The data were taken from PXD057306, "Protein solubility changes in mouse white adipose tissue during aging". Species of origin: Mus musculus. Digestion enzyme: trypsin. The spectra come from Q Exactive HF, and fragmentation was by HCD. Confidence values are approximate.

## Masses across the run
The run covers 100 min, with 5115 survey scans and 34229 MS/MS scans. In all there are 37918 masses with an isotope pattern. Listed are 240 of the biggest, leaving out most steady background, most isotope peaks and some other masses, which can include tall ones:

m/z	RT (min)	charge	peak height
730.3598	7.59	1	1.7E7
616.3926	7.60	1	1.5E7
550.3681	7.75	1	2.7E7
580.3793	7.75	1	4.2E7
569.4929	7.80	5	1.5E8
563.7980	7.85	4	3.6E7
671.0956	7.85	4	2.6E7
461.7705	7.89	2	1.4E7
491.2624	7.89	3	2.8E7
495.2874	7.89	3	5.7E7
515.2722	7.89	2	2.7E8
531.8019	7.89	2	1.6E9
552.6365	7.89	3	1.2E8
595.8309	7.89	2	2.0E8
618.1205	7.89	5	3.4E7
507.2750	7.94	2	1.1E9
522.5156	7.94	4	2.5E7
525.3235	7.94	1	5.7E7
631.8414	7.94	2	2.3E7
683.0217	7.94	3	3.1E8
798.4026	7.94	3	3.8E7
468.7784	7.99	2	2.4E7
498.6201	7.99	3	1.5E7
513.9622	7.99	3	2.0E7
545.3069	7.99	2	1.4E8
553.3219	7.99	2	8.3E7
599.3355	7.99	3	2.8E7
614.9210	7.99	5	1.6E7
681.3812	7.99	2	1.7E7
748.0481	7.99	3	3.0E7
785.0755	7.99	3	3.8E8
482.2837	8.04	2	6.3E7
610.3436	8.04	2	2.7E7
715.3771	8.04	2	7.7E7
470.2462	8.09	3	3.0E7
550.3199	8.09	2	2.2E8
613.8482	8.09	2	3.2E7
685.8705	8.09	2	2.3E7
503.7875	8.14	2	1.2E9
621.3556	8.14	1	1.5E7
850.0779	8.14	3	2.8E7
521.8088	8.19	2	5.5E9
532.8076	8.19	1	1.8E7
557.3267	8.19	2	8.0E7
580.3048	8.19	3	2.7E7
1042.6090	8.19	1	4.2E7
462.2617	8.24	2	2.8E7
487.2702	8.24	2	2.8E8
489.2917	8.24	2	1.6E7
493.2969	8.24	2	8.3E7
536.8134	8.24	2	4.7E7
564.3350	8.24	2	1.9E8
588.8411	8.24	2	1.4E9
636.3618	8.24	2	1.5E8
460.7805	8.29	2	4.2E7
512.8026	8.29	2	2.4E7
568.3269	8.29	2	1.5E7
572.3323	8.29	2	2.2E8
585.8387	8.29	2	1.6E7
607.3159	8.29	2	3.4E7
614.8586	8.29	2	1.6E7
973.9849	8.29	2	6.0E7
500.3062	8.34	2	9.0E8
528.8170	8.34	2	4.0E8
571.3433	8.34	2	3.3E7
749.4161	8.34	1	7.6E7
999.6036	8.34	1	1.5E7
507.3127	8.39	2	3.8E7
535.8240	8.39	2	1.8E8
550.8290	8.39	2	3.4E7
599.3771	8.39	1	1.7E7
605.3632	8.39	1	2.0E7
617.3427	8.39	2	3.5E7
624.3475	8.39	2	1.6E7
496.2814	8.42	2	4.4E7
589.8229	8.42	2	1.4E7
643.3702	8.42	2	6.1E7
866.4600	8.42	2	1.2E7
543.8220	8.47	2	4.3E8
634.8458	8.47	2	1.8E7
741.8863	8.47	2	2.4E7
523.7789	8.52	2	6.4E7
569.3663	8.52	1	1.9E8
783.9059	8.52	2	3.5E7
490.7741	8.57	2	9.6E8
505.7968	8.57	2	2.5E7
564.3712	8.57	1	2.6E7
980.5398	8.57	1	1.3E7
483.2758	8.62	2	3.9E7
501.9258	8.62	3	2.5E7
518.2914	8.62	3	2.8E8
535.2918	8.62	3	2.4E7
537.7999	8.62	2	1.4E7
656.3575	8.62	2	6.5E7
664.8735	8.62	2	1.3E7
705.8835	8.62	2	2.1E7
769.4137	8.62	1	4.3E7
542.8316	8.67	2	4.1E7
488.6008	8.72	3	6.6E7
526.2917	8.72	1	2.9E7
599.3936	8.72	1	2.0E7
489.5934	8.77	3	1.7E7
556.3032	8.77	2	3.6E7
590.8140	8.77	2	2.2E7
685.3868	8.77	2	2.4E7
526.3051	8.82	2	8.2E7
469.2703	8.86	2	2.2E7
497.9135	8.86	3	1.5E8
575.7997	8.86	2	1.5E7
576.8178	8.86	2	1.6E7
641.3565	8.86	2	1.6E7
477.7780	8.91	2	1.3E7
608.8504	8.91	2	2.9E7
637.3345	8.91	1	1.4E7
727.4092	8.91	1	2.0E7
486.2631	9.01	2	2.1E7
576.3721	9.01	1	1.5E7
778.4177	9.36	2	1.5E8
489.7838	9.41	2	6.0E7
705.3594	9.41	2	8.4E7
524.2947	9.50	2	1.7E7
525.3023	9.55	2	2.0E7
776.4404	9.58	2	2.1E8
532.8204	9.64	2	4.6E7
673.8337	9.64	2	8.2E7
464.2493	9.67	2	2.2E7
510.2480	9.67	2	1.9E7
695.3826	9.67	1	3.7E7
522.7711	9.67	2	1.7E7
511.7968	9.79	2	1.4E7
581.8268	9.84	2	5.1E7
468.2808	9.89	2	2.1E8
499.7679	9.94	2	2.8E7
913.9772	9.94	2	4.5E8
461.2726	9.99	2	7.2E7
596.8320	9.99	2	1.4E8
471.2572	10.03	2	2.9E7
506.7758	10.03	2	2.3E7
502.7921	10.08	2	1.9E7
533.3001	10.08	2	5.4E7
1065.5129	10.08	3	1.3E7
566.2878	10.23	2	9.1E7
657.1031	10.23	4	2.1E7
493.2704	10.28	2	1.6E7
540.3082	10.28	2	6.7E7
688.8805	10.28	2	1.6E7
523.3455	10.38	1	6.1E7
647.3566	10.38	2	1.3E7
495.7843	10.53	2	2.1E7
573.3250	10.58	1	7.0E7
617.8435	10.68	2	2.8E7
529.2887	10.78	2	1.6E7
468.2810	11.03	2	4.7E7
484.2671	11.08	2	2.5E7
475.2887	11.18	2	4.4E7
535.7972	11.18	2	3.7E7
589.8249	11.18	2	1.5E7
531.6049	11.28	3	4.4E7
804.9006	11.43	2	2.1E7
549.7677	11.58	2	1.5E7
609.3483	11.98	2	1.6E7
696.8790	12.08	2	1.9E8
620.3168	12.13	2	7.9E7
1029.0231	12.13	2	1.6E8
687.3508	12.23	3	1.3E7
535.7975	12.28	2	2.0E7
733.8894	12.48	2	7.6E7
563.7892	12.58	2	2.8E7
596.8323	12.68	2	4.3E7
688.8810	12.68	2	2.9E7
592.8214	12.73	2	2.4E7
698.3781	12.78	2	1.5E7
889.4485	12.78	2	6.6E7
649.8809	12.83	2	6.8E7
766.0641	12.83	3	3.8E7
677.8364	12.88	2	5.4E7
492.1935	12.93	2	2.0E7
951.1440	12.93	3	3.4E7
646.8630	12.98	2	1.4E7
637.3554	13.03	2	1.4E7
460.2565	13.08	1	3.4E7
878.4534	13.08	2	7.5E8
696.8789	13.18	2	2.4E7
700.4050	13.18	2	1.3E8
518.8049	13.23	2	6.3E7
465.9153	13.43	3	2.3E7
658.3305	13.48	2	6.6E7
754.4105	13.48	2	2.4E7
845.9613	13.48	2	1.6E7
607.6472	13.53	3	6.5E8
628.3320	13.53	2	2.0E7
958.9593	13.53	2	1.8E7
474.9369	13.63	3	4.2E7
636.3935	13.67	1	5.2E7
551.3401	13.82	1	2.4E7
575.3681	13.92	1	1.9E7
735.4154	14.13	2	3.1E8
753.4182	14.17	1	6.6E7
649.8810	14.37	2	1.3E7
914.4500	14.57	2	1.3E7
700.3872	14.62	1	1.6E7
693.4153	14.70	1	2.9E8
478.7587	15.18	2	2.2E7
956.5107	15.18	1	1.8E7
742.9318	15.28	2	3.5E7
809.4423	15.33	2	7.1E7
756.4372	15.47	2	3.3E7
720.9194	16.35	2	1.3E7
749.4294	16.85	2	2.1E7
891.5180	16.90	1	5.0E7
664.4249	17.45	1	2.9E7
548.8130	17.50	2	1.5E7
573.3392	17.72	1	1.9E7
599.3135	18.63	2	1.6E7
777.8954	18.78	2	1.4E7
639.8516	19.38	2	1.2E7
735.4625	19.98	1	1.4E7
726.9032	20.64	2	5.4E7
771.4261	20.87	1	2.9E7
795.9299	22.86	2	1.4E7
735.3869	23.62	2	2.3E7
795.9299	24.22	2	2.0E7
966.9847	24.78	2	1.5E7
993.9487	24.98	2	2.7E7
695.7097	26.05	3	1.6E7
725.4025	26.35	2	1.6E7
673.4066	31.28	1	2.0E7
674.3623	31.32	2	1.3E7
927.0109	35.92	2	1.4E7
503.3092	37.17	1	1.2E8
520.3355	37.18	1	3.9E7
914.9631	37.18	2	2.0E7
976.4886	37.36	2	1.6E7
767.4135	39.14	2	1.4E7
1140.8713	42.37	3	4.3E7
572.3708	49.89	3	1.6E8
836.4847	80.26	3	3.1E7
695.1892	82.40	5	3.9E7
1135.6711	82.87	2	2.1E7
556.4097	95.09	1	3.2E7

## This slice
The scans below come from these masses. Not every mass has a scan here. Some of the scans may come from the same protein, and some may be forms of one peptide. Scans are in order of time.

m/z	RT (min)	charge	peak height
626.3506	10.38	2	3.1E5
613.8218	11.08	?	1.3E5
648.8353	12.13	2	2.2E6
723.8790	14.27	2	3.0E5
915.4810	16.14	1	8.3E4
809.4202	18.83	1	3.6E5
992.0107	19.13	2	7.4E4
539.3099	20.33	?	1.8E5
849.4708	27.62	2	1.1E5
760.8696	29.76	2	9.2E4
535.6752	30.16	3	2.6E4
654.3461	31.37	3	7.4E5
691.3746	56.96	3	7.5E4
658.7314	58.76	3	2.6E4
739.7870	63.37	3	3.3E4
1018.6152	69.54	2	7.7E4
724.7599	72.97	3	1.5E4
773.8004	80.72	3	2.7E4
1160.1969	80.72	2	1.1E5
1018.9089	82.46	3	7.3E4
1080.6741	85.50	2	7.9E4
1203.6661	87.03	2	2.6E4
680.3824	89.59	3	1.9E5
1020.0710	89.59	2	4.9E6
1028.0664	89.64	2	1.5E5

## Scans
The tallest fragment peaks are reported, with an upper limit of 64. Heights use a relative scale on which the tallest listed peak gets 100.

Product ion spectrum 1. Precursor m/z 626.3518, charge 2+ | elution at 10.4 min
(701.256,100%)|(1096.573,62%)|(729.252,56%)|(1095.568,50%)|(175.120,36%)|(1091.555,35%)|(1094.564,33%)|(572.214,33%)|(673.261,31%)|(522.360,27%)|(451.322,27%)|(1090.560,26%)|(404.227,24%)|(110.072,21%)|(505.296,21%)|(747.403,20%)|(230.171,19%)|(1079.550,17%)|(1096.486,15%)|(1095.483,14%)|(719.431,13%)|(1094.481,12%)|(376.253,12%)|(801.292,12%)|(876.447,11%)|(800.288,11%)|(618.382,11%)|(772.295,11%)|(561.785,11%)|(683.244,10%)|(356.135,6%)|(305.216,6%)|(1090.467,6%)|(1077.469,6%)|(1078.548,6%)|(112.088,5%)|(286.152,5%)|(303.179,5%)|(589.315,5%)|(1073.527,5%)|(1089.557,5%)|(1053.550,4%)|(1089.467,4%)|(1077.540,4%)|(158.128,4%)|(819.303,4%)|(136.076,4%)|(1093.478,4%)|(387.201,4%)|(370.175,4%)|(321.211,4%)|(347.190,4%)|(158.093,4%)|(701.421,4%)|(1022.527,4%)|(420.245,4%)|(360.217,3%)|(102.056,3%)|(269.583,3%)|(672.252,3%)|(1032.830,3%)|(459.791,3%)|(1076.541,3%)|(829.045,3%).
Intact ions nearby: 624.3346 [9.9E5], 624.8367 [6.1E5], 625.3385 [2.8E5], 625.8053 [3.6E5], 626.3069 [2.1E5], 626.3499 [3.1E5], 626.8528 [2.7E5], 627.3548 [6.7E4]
Fragment ions: 102.056 is imm E | 112.088 is imm R-NH3 | 158.093 is y1-NH3 | 175.120 is y1 | 286.152 is y2-NH3 | 303.179 is y2 | 305.216 is cleaved tag | 376.253 is b1 | 387.201 is y3-NH3 | 404.227 is y3 | 505.296 is b2 | 618.382 is b3 | 701.421 is b4-H2O | 719.431 is b4 | 747.403 is y6 | 876.447 is y7
What it could be:
  (+304.21)-AEITETQR (99%)

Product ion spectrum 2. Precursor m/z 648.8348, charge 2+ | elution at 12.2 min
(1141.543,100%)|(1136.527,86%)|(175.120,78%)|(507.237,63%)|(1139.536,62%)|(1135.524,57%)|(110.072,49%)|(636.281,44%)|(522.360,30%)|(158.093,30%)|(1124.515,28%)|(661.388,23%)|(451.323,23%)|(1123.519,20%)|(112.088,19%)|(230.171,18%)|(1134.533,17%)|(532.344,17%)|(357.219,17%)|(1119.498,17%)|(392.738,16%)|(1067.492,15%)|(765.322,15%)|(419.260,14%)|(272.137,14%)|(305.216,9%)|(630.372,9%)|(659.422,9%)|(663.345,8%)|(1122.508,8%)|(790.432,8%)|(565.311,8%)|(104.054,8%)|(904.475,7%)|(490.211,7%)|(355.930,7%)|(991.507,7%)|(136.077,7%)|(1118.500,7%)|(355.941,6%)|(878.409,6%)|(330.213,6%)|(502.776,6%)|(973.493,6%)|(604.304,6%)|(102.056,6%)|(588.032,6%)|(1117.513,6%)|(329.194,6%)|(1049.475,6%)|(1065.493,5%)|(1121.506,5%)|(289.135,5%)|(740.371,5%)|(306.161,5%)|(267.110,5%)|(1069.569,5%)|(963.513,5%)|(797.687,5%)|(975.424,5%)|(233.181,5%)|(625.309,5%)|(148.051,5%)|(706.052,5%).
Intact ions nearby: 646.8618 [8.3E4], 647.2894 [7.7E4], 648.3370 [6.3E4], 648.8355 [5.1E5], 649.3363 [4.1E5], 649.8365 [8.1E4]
Fragment ions: 102.056 is imm E | 104.054 is imm M | 112.088 is imm R-NH3 | 158.093 is y1-NH3 | 175.120 is y1 | 289.135 is y2-NH3 | 305.216 is cleaved tag | 306.161 is y2 | 419.260 is b1 | 490.211 is y5-NH3 | 507.237 is y5 | 532.344 is b2 | 636.281 is y6 | 661.388 is b3 | 765.322 is y7 | 790.432 is b4 | 878.409 is y8 | 904.475 is b6 | 963.513 is a7 | 973.493 is b7-H2O | 991.507 is b7
What it could be:
  (+304.21)-NLEEGGSMR (99%)

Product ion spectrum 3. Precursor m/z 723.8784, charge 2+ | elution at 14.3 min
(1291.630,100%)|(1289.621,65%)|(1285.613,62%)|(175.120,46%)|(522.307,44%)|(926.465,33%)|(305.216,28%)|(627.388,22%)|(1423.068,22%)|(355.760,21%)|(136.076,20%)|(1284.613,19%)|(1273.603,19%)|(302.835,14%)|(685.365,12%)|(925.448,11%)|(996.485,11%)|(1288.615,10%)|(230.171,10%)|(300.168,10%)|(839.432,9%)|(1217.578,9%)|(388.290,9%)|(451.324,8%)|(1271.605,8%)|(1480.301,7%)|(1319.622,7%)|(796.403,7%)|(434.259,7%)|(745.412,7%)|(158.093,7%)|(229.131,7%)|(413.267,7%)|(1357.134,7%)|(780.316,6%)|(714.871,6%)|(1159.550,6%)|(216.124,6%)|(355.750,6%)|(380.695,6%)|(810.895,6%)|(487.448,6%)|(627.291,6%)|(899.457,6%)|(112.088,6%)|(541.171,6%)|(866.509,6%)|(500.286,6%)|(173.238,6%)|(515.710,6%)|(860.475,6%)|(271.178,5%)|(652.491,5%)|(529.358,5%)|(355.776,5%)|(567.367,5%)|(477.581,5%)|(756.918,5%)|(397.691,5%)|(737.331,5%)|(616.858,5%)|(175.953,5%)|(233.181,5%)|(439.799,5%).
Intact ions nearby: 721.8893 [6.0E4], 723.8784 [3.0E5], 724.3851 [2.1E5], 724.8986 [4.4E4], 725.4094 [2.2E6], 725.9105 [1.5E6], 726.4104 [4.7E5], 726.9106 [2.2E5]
Fragment ions: 112.088 is imm R-NH3 | 136.076 is imm Y | 158.093 is y1-NH3 | 175.120 is y1 | 271.178 is y2-NH3 | 305.216 is cleaved tag | 522.307 is y4 | 714.871 is precursor-H2O^2 | 796.403 is b5 | 839.432 is y7 | 925.448 is b6 | 926.465 is y8 | 996.485 is b7 | 1159.550 is b8
What it could be:
  (+304.21)-SESSTEAYIR (99%)

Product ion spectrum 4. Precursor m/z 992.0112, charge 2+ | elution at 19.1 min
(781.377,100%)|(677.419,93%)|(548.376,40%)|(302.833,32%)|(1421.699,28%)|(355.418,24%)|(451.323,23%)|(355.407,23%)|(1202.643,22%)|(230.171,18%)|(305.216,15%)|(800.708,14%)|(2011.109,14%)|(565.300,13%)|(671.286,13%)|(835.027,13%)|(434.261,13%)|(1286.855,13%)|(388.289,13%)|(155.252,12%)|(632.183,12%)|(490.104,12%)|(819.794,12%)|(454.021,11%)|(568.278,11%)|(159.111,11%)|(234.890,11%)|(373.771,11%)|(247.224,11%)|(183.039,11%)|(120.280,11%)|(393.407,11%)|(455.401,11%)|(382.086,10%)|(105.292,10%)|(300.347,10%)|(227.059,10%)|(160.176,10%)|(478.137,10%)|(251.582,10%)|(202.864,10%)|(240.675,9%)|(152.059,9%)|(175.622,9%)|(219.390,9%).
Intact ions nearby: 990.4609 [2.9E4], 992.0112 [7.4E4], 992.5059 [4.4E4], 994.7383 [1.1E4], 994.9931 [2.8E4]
Fragment ions: 305.216 is cleaved tag | 451.323 is y1 | 565.300 is b2 | 677.419 is y3 | 781.377 is b4 | 1202.643 is y8
What it could be:
  (+304.21)-METDPDGQQPEK(+304.21) (90%)

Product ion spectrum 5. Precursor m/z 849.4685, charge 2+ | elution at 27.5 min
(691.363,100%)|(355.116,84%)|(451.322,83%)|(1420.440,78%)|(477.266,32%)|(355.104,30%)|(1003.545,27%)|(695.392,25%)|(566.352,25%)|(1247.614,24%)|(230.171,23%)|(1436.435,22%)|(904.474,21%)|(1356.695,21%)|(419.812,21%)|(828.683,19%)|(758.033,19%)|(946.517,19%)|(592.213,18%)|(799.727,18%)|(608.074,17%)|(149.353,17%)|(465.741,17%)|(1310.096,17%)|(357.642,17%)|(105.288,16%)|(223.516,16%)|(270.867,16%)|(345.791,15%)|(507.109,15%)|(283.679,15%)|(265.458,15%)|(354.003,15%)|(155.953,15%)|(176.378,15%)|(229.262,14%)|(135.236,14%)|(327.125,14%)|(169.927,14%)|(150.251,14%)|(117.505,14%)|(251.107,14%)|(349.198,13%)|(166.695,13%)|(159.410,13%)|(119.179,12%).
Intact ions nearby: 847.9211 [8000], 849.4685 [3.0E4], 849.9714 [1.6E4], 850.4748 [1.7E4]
Fragment ions: 451.322 is y1 | 477.266 is b2 | 566.352 is y2 | 691.363 is b4 | 695.392 is y3 | 904.474 is b6 | 1003.545 is b7 | 1247.614 is b9
What it could be:
  (+304.21)-GDVDVNVEDK(+304.21) (99%)

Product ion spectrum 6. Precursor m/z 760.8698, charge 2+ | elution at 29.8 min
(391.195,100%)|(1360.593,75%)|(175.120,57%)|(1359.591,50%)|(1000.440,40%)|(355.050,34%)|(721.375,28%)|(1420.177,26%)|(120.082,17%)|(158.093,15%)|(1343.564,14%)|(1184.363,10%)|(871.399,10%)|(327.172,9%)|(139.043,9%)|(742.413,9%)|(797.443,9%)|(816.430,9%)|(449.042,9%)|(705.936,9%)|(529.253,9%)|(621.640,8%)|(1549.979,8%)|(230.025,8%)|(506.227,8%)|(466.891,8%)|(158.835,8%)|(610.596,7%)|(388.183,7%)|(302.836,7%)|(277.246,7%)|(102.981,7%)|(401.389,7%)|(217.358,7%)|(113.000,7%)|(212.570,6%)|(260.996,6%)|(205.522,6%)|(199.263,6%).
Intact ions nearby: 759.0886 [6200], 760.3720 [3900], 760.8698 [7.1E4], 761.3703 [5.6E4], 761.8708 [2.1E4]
Fragment ions: 120.082 is imm F | 158.093 is y1-NH3 | 175.120 is y1 | 391.195 is y3 | 506.227 is y4 | 721.375 is b4 | 871.399 is y7 | 1000.440 is y8
What it could be:
  (+304.21)-TDEAFFDSER (90%)

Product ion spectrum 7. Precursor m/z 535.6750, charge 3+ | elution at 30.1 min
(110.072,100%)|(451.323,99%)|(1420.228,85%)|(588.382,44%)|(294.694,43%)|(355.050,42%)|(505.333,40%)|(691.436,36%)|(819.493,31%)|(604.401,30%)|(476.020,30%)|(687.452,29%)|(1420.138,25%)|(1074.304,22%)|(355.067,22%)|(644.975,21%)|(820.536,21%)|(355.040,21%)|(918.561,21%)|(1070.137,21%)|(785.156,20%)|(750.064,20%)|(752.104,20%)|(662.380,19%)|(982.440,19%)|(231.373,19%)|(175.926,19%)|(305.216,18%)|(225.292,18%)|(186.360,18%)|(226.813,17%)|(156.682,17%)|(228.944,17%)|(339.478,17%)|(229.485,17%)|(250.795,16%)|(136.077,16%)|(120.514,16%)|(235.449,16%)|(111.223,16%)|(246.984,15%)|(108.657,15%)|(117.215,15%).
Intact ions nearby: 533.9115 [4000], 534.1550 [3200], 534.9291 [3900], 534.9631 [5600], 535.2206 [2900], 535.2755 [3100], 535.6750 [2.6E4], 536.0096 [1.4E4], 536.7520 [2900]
Fragment ions: 110.072 is imm H | 294.694 is y2^2 | 305.216 is cleaved tag | 451.323 is y1 | 505.333 is b2 | 588.382 is y2 | 604.401 is b3 | 687.452 is y3 | 691.436 is b4 | 819.493 is b5 | 918.561 is b6
What it could be:
  (+304.21)-LSVSQVVHK(+304.21) (99%)

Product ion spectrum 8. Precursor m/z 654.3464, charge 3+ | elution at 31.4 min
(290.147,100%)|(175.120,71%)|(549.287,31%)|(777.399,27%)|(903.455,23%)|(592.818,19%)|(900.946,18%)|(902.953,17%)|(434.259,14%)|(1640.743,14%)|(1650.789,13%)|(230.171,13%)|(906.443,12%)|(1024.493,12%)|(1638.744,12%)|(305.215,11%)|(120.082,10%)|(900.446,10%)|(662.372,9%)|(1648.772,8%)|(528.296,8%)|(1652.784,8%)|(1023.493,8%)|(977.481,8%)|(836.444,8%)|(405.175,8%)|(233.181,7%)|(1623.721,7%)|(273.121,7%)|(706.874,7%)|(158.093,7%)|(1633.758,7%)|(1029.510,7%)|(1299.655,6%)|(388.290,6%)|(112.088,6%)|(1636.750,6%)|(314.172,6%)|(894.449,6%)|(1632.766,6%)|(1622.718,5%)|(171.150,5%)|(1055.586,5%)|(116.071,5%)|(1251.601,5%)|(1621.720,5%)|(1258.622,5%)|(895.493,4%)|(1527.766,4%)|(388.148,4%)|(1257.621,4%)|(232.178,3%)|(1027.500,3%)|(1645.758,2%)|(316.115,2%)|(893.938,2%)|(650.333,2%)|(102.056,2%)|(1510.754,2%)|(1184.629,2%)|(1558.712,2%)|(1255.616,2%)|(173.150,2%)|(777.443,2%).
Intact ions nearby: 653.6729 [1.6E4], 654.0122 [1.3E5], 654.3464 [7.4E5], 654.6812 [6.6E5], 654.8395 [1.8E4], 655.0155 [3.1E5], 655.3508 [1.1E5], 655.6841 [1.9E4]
Fragment ions: 102.056 is imm E | 112.088 is imm R-NH3 | 120.082 is imm F | 158.093 is y1-NH3 | 175.120 is y1 | 273.121 is y2-NH3 | 290.147 is y2 | 305.215 is cleaved tag | 316.115 is DEA internal | 388.148 is y3-NH3 | 405.175 is y3 | 434.259 is b1 | 528.296 is y6^2 | 549.287 is b2 | 592.818 is y7^2 | 650.333 is y8^2 | 662.372 is b3 | 706.874 is y9^2 | 777.399 is b4 | 836.444 is b9^2 | 906.443 is b5 | 977.481 is b6 | 1055.586 is y6 | 1184.629 is y7 | 1299.655 is y8 | 1510.754 is y10-NH3 | 1527.766 is y10
What it could be:
  (+304.21)-EDLDEAFK(+304.21)DDR (99%)

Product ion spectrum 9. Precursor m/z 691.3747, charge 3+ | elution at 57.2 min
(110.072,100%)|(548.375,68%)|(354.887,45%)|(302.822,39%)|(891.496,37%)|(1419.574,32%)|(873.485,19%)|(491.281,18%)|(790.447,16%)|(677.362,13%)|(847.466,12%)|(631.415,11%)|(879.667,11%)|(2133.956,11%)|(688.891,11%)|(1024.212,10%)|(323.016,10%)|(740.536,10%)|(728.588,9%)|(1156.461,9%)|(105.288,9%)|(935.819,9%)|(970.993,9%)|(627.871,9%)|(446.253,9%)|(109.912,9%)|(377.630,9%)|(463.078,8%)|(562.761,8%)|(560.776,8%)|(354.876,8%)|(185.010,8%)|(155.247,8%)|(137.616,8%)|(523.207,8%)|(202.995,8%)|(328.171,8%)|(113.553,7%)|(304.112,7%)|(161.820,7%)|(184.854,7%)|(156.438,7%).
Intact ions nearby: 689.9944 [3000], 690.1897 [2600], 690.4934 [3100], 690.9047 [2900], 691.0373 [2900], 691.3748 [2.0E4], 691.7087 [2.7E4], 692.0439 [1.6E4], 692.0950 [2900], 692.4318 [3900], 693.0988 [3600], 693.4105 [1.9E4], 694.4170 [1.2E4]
Fragment ions: 110.072 is imm H | 491.281 is b2 | 548.375 is y2 | 631.415 is y3-CH4SO | 677.362 is b3 | 790.447 is b4 | 873.485 is b5-H2O | 891.496 is b5
What it could be:
  (+304.21)-ADWLTHYWM(+15.99)PK(+304.21) (99%)

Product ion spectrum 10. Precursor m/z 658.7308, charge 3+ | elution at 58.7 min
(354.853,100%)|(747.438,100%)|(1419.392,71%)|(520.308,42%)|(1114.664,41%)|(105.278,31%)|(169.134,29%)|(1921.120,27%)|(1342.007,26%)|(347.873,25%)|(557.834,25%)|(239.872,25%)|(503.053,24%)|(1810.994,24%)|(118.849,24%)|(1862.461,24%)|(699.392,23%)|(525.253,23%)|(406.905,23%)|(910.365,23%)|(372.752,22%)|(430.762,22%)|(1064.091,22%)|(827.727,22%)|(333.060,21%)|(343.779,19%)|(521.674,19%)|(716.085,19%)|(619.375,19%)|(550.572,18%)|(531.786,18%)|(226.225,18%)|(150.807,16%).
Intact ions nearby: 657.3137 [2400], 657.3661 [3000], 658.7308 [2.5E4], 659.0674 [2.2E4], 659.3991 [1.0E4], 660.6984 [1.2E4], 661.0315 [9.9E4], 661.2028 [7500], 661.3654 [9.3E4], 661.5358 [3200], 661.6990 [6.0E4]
Fragment ions: 520.308 is b2 | 557.834 is y9^2 | 619.375 is b3 | 747.438 is b4 | 1114.664 is y9
What it could be:
  (+304.21)-QSVQIPVFVMIRPR (90%)

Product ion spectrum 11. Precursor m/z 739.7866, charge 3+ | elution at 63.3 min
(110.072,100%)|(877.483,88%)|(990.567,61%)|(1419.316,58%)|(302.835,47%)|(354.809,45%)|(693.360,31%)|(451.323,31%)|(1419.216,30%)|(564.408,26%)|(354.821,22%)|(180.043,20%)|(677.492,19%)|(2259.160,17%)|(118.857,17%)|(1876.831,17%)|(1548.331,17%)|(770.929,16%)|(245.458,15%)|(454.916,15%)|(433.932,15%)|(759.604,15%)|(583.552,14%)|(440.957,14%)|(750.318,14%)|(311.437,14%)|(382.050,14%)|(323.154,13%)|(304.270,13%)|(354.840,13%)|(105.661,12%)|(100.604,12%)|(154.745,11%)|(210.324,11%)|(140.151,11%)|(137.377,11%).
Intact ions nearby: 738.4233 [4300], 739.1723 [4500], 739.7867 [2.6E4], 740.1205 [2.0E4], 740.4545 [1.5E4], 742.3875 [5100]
Fragment ions: 110.072 is imm H | 451.323 is y1 | 564.408 is y2 | 677.492 is y3 | 693.360 is b3 | 770.929 is b11^2 | 877.483 is b5 | 990.567 is b6
What it could be:
  (+304.21)-QEMIAIHSVNLLLK(+304.21) (90%)

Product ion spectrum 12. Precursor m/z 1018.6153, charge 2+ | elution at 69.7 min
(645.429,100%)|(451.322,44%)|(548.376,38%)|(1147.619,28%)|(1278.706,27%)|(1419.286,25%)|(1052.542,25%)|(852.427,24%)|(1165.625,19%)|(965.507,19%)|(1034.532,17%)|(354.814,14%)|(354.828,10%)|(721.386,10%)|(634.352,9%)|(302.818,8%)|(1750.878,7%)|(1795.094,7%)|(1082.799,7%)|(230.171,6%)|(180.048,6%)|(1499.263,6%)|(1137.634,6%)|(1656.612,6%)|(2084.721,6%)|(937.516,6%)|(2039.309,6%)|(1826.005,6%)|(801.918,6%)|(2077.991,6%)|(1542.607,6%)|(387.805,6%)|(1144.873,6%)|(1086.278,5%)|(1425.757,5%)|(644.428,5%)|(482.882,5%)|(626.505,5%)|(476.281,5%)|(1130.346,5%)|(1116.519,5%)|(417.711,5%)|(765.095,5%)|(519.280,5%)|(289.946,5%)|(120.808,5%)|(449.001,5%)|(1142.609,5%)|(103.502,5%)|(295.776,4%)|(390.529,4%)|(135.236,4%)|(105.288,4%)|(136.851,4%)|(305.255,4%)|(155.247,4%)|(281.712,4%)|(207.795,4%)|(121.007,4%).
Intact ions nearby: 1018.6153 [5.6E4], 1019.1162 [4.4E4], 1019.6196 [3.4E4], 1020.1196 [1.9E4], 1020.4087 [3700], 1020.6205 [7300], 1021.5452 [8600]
Fragment ions: 451.322 is y1 | 476.281 is b2 | 548.376 is y2 | 634.352 is b4 | 645.429 is y3 | 721.386 is b5 | 852.427 is b6 | 937.516 is a7 | 965.507 is b7 | 1034.532 is b8-H2O | 1052.542 is b8 | 1137.634 is a9 | 1147.619 is b9-H2O | 1165.625 is b9 | 1278.706 is b10
What it could be:
  (+304.21)-GNGTSMISLIIPPK(+304.21) (99%)

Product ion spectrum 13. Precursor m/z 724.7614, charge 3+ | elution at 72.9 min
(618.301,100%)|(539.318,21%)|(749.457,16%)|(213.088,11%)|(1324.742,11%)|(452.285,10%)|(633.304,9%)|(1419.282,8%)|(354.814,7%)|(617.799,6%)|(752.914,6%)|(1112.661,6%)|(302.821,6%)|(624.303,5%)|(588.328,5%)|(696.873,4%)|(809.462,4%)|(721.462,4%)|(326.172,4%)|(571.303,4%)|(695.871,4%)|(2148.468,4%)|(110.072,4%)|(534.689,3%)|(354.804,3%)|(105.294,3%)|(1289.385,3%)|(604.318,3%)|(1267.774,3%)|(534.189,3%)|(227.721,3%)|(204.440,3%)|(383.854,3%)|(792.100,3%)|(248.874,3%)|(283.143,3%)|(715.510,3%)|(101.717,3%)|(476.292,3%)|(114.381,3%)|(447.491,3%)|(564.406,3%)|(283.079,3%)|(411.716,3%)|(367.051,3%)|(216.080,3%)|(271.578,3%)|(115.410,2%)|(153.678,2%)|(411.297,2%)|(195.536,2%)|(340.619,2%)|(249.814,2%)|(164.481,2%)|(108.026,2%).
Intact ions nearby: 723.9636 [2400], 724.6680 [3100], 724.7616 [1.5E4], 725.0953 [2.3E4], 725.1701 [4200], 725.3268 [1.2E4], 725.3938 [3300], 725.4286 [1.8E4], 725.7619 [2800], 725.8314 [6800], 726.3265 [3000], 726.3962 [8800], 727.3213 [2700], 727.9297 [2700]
Fragment ions: 110.072 is imm H | 326.172 is PDL internal | 452.285 is b1 | 539.318 is b2 | 571.303 is y4-NH3 | 588.328 is y4 | 721.462 is a4 | 749.457 is b4 | 1112.661 is y9 | 1324.742 is y11
What it could be:
  (+304.21)-FSPIVPDLGLQIHYLR (90%)

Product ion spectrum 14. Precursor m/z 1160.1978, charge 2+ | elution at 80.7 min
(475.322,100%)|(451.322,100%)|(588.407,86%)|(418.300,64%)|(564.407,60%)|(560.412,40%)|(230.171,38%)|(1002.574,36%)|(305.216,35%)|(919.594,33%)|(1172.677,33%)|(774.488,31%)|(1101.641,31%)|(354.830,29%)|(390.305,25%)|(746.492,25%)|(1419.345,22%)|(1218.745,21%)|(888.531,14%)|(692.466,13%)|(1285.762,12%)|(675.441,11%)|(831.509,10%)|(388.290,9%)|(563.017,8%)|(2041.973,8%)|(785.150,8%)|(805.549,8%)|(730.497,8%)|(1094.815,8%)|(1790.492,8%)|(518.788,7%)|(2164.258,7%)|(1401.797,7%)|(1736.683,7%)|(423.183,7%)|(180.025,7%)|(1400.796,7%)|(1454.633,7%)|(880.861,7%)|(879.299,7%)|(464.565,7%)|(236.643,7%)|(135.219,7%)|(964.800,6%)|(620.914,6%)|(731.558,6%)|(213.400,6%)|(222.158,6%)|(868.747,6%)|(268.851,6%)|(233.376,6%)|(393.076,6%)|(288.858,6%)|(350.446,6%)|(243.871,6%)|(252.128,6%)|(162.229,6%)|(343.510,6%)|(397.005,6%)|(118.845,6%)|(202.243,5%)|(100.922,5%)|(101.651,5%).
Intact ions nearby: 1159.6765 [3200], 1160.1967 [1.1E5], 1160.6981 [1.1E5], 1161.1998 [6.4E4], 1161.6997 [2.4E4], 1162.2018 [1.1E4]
Fragment ions: 305.216 is cleaved tag | 390.305 is a1 | 418.300 is b1 | 451.322 is y1 | 475.322 is b2 | 560.412 is a3 | 564.407 is y2 | 588.407 is b3 | 675.441 is y3-NH3 | 692.466 is y3 | 746.492 is a4 | 774.488 is b4 | 805.549 is y4 | 831.509 is b5 | 888.531 is b6 | 919.594 is y5 | 1002.574 is b7 | 1101.641 is b8 | 1172.677 is b9 | 1218.745 is y8 | 1285.762 is b10 | 1400.796 is b11 | 1401.797 is b11 iso1
What it could be:
  (+304.21)-LGIWGGNVALDNLQIK(+304.21) (99%)

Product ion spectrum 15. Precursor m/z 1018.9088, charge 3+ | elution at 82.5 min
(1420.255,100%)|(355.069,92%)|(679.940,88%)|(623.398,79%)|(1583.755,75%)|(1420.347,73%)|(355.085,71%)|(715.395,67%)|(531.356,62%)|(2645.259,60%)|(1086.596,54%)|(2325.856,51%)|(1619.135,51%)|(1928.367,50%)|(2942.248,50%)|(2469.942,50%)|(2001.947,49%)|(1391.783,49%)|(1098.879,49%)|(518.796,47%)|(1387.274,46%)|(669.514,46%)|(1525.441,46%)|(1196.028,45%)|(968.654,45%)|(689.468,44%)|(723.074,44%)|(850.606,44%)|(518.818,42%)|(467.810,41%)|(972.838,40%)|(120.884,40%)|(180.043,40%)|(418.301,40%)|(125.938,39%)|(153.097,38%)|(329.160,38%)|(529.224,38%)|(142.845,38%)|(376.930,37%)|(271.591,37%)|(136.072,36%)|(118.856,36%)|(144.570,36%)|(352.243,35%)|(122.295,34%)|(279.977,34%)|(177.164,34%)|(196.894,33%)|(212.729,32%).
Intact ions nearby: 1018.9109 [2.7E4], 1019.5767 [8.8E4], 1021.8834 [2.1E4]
Fragment ions: 418.301 is b1 | 531.356 is b4^2 | 623.398 is b6^2 | 679.940 is b7^2 | 715.395 is y6 | 850.606 is b2 | 1583.755 is y13
What it could be:
  (+304.21)-LK(+304.21)PNPSLLFSDVYQEMPAQLR (90%)

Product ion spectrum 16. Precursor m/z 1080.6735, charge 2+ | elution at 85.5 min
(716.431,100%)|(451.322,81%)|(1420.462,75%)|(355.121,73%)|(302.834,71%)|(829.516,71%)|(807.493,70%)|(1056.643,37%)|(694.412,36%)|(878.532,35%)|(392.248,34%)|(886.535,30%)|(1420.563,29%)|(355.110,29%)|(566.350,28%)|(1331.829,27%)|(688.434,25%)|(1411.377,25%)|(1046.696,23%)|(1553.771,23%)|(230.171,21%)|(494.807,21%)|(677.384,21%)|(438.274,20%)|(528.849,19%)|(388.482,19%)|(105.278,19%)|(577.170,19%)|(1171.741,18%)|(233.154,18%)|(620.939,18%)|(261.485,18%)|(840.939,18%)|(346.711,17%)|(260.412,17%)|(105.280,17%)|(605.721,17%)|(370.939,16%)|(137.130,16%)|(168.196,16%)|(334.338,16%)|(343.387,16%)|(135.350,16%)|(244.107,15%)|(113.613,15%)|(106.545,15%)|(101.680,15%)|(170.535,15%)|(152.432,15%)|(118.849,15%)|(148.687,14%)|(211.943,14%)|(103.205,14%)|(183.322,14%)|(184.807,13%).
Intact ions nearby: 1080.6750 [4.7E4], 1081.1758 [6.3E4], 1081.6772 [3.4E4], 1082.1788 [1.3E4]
Fragment ions: 392.248 is b1 | 438.274 is PGLIG internal | 451.322 is y1 | 566.350 is y2 | 677.384 is y3-NH3 | 688.434 is a5 | 694.412 is y3 | 716.431 is b5 | 807.493 is y4 | 829.516 is b6 | 878.532 is y5 | 886.535 is b7 | 1056.643 is b9 | 1331.829 is y10
What it could be:
  (+304.21)-SGPGLIGLGIIALQDK(+304.21) (99%)

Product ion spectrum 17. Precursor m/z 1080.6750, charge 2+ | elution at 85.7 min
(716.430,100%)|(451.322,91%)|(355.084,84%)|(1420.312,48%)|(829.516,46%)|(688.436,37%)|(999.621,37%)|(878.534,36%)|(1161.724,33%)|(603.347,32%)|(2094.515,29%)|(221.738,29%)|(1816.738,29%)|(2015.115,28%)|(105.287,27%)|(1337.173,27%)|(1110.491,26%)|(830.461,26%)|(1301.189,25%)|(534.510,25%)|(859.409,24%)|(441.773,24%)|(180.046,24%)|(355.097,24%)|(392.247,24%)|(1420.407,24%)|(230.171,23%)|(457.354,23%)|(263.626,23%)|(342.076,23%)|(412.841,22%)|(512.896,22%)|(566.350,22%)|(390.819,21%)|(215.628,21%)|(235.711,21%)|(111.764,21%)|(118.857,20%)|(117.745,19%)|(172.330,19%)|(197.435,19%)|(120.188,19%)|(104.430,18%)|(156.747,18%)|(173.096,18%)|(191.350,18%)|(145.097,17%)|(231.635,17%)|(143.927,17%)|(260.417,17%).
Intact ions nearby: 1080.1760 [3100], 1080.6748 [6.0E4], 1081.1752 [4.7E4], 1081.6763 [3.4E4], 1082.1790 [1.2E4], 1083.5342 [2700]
Same precursor as scan 16 and at about the same time. Recurring here: that scan's b1, b5, b6, y1, y2 and y5.
Fragment ions: 392.247 is b1 | 451.322 is y1 | 566.350 is y2 | 603.347 is b4 | 688.436 is a5 | 716.430 is b5 | 829.516 is b6 | 878.534 is y5 | 999.621 is b8 | 1161.724 is y8
What it could be:
  (+304.21)-SGPGLIGLGIIALQDK(+304.21) (99%)

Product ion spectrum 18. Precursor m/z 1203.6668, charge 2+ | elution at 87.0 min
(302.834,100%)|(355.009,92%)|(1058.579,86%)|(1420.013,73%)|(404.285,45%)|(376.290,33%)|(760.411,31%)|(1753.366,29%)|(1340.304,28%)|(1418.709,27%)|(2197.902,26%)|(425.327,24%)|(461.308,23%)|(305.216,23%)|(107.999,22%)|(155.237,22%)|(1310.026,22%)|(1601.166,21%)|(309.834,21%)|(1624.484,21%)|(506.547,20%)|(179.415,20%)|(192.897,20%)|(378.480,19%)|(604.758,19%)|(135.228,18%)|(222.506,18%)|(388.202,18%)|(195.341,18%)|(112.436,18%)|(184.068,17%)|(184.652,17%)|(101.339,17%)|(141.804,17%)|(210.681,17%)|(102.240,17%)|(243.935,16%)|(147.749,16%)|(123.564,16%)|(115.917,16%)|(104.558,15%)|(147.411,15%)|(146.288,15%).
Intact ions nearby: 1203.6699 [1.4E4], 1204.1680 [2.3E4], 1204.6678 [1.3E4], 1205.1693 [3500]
Fragment ions: 305.216 is cleaved tag | 376.290 is a1 | 404.285 is b1 | 461.308 is b2 | 760.411 is y7 | 1058.579 is y10 | 1418.709 is y14
What it could be:
  (+304.21)-VGPLGFLSTGDANLPGNFGLR (90%)

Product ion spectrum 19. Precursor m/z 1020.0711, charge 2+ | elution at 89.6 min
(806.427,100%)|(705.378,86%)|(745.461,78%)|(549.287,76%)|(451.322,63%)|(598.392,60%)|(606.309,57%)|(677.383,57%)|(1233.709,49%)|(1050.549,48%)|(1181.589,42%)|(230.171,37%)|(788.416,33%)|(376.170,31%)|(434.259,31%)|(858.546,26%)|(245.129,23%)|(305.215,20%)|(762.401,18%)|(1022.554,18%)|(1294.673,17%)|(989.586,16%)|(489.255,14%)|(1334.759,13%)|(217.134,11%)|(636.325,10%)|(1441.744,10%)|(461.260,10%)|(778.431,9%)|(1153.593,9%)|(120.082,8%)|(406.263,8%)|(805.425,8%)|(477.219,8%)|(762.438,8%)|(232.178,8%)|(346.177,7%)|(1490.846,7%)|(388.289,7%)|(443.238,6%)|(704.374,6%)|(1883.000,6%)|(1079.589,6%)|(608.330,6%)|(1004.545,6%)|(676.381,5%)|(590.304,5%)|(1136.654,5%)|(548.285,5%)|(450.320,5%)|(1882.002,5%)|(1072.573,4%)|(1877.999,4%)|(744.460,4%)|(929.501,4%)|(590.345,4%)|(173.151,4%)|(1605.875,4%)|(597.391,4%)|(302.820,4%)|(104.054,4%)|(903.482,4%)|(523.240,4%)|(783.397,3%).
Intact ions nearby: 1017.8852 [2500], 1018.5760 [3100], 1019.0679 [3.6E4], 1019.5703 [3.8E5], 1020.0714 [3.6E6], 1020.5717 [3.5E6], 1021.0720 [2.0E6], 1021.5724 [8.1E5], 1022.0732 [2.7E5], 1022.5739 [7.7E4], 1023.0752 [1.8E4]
Fragment ions: 104.054 is imm M | 120.082 is imm F | 217.134 is PF-CO internal | 245.129 is PF internal | 305.215 is cleaved tag | 346.177 is TPF internal | 376.170 is PFM internal | 406.263 is a1 | 434.259 is b1 | 451.322 is y1 | 477.219 is TPFM internal | 489.255 is PFMI internal | 549.287 is b2 | 598.392 is y2 | 606.309 is b3 | 636.325 is PFMIF internal | 677.383 is a4 | 705.378 is b4 | 745.461 is y3 | 778.431 is a5 | 783.397 is PFMIFF internal | 788.416 is b5-H2O | 806.427 is b5 | 858.546 is y4 | 903.482 is b6 | 989.586 is y5 | 1022.554 is a7 | 1050.549 is b7 | 1136.654 is y6 | 1153.593 is a8 | 1181.589 is b8 | 1233.709 is y7 | 1294.673 is b9 | 1334.759 is y8 | 1441.744 is b10 | 1490.846 is y10 | 1605.875 is y11
What it could be:
  (+304.21)-EDGVTPFMIFFK(+304.21) (99%)

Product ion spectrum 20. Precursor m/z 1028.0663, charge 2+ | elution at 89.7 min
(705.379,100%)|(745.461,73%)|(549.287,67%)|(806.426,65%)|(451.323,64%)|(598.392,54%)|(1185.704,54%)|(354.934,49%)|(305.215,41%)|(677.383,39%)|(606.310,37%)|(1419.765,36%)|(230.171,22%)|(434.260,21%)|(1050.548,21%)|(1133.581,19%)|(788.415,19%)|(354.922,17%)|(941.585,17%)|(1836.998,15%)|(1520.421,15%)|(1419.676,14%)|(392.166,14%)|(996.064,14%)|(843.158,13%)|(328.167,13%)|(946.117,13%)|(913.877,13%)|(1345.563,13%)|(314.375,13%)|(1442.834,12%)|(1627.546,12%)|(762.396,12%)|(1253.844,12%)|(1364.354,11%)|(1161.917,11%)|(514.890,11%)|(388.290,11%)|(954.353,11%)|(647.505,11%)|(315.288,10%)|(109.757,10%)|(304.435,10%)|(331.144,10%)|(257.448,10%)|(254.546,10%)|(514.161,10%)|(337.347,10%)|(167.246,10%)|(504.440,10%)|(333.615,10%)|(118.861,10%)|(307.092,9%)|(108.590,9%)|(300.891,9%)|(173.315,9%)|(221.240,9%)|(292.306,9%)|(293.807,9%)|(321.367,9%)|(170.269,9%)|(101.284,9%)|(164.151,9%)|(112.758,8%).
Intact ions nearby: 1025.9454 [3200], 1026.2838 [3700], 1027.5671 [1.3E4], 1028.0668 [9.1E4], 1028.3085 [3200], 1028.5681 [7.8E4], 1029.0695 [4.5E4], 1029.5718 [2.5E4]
Compared with scan 19, the neutral mass is about 15.99 Da heavier. Shared peaks include that scan's b2, b3, b4, b5, b7, y1, y2 and y3.
Fragment ions: 305.215 is cleaved tag | 392.166 is PFM(+15.99) internal | 434.260 is b1 | 451.323 is y1 | 549.287 is b2 | 598.392 is y2 | 606.310 is b3 | 677.383 is a4 | 705.379 is b4 | 745.461 is y3 | 788.415 is b5-H2O | 806.426 is b5 | 941.585 is y5-CH4SO | 996.064 is precursor-CH4SO^2 | 1050.548 is b7 | 1133.581 is b8-CH4SO | 1185.704 is y7-CH4SO
What it could be:
  (+304.21)-EDGVTPFM(+15.99)IFFK(+304.21) (99%)

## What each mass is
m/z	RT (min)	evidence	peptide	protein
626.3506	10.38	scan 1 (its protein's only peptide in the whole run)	(+304.21)-AEITETQR	Ehbp1 (rests on one peptide)
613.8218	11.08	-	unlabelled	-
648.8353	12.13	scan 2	(+304.21)-NLEEGGSMR	Tns1
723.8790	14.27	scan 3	(+304.21)-SESSTEAYIR	Plcg2
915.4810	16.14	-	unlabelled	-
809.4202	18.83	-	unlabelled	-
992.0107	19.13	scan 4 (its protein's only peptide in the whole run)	(+304.21)-METDPDGQQPEK(+304.21)	Smarcc1 (rests on one peptide)
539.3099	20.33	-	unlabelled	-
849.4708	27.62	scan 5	(+304.21)-GDVDVNVEDK(+304.21)	Plcg2
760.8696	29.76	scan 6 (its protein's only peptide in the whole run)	(+304.21)-TDEAFFDSER	Heatr1 (rests on one peptide)
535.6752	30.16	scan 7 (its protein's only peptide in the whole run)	(+304.21)-LSVSQVVHK(+304.21)	Serpina3k (or a close relative) (rests on one peptide)
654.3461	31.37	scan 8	(+304.21)-EDLDEAFK(+304.21)DDR	Tns1
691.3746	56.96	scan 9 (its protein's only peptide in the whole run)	(+304.21)-ADWLTHYWM(+15.99)PK(+304.21)	Asns (rests on one peptide)
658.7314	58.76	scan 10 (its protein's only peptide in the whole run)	(+304.21)-QSVQIPVFVMIRPR	Cutc (rests on one peptide)
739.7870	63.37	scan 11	(+304.21)-QEMIAIHSVNLLLK(+304.21)	Vps13c
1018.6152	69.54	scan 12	(+304.21)-GNGTSMISLIIPPK(+304.21)	Etf1
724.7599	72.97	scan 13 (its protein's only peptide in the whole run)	(+304.21)-FSPIVPDLGLQIHYLR	Rnf123 (rests on one peptide)
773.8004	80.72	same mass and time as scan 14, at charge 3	(+304.21)-LGIWGGNVALDNLQIK(+304.21)	Vps13c
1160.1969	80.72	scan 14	(+304.21)-LGIWGGNVALDNLQIK(+304.21)	Vps13c
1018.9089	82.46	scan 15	(+304.21)-LK(+304.21)PNPSLLFSDVYQEMPAQLR	Bckdha
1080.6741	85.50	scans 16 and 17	(+304.21)-SGPGLIGLGIIALQDK(+304.21)	Skic3
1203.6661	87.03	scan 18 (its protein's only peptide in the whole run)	(+304.21)-VGPLGFLSTGDANLPGNFGLR	Cel (rests on one peptide)
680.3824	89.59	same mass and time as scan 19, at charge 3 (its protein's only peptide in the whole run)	(+304.21)-EDGVTPFMIFFK(+304.21)	Tpt1 (rests on one peptide)
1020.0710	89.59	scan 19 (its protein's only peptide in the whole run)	(+304.21)-EDGVTPFMIFFK(+304.21)	Tpt1 (rests on one peptide)
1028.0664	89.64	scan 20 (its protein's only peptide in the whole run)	(+304.21)-EDGVTPFM(+15.99)IFFK(+304.21)	Tpt1 (rests on one peptide)

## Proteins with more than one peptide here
- Scans 2 and 8: 2 peptides of Tensin-1 (Tns1, E9Q0S6). These scans cover residues 144-152 and 454-464 of its 1888 residues.
- Scans 3 and 5: 2 peptides of 1-phosphatidylinositol 4,5-bisphosphate phosphodiesterase gamma-2 (Plcg2, Q8CIH5). These scans cover residues 338-347 and 462-471 of its 1265 residues.
- Scans 11 and 14: 2 peptides of Intermembrane lipid transfer protein VPS13C (Vps13c, Q8BX70). These scans cover residues 29-44 and 3348-3361 of its 3748 residues.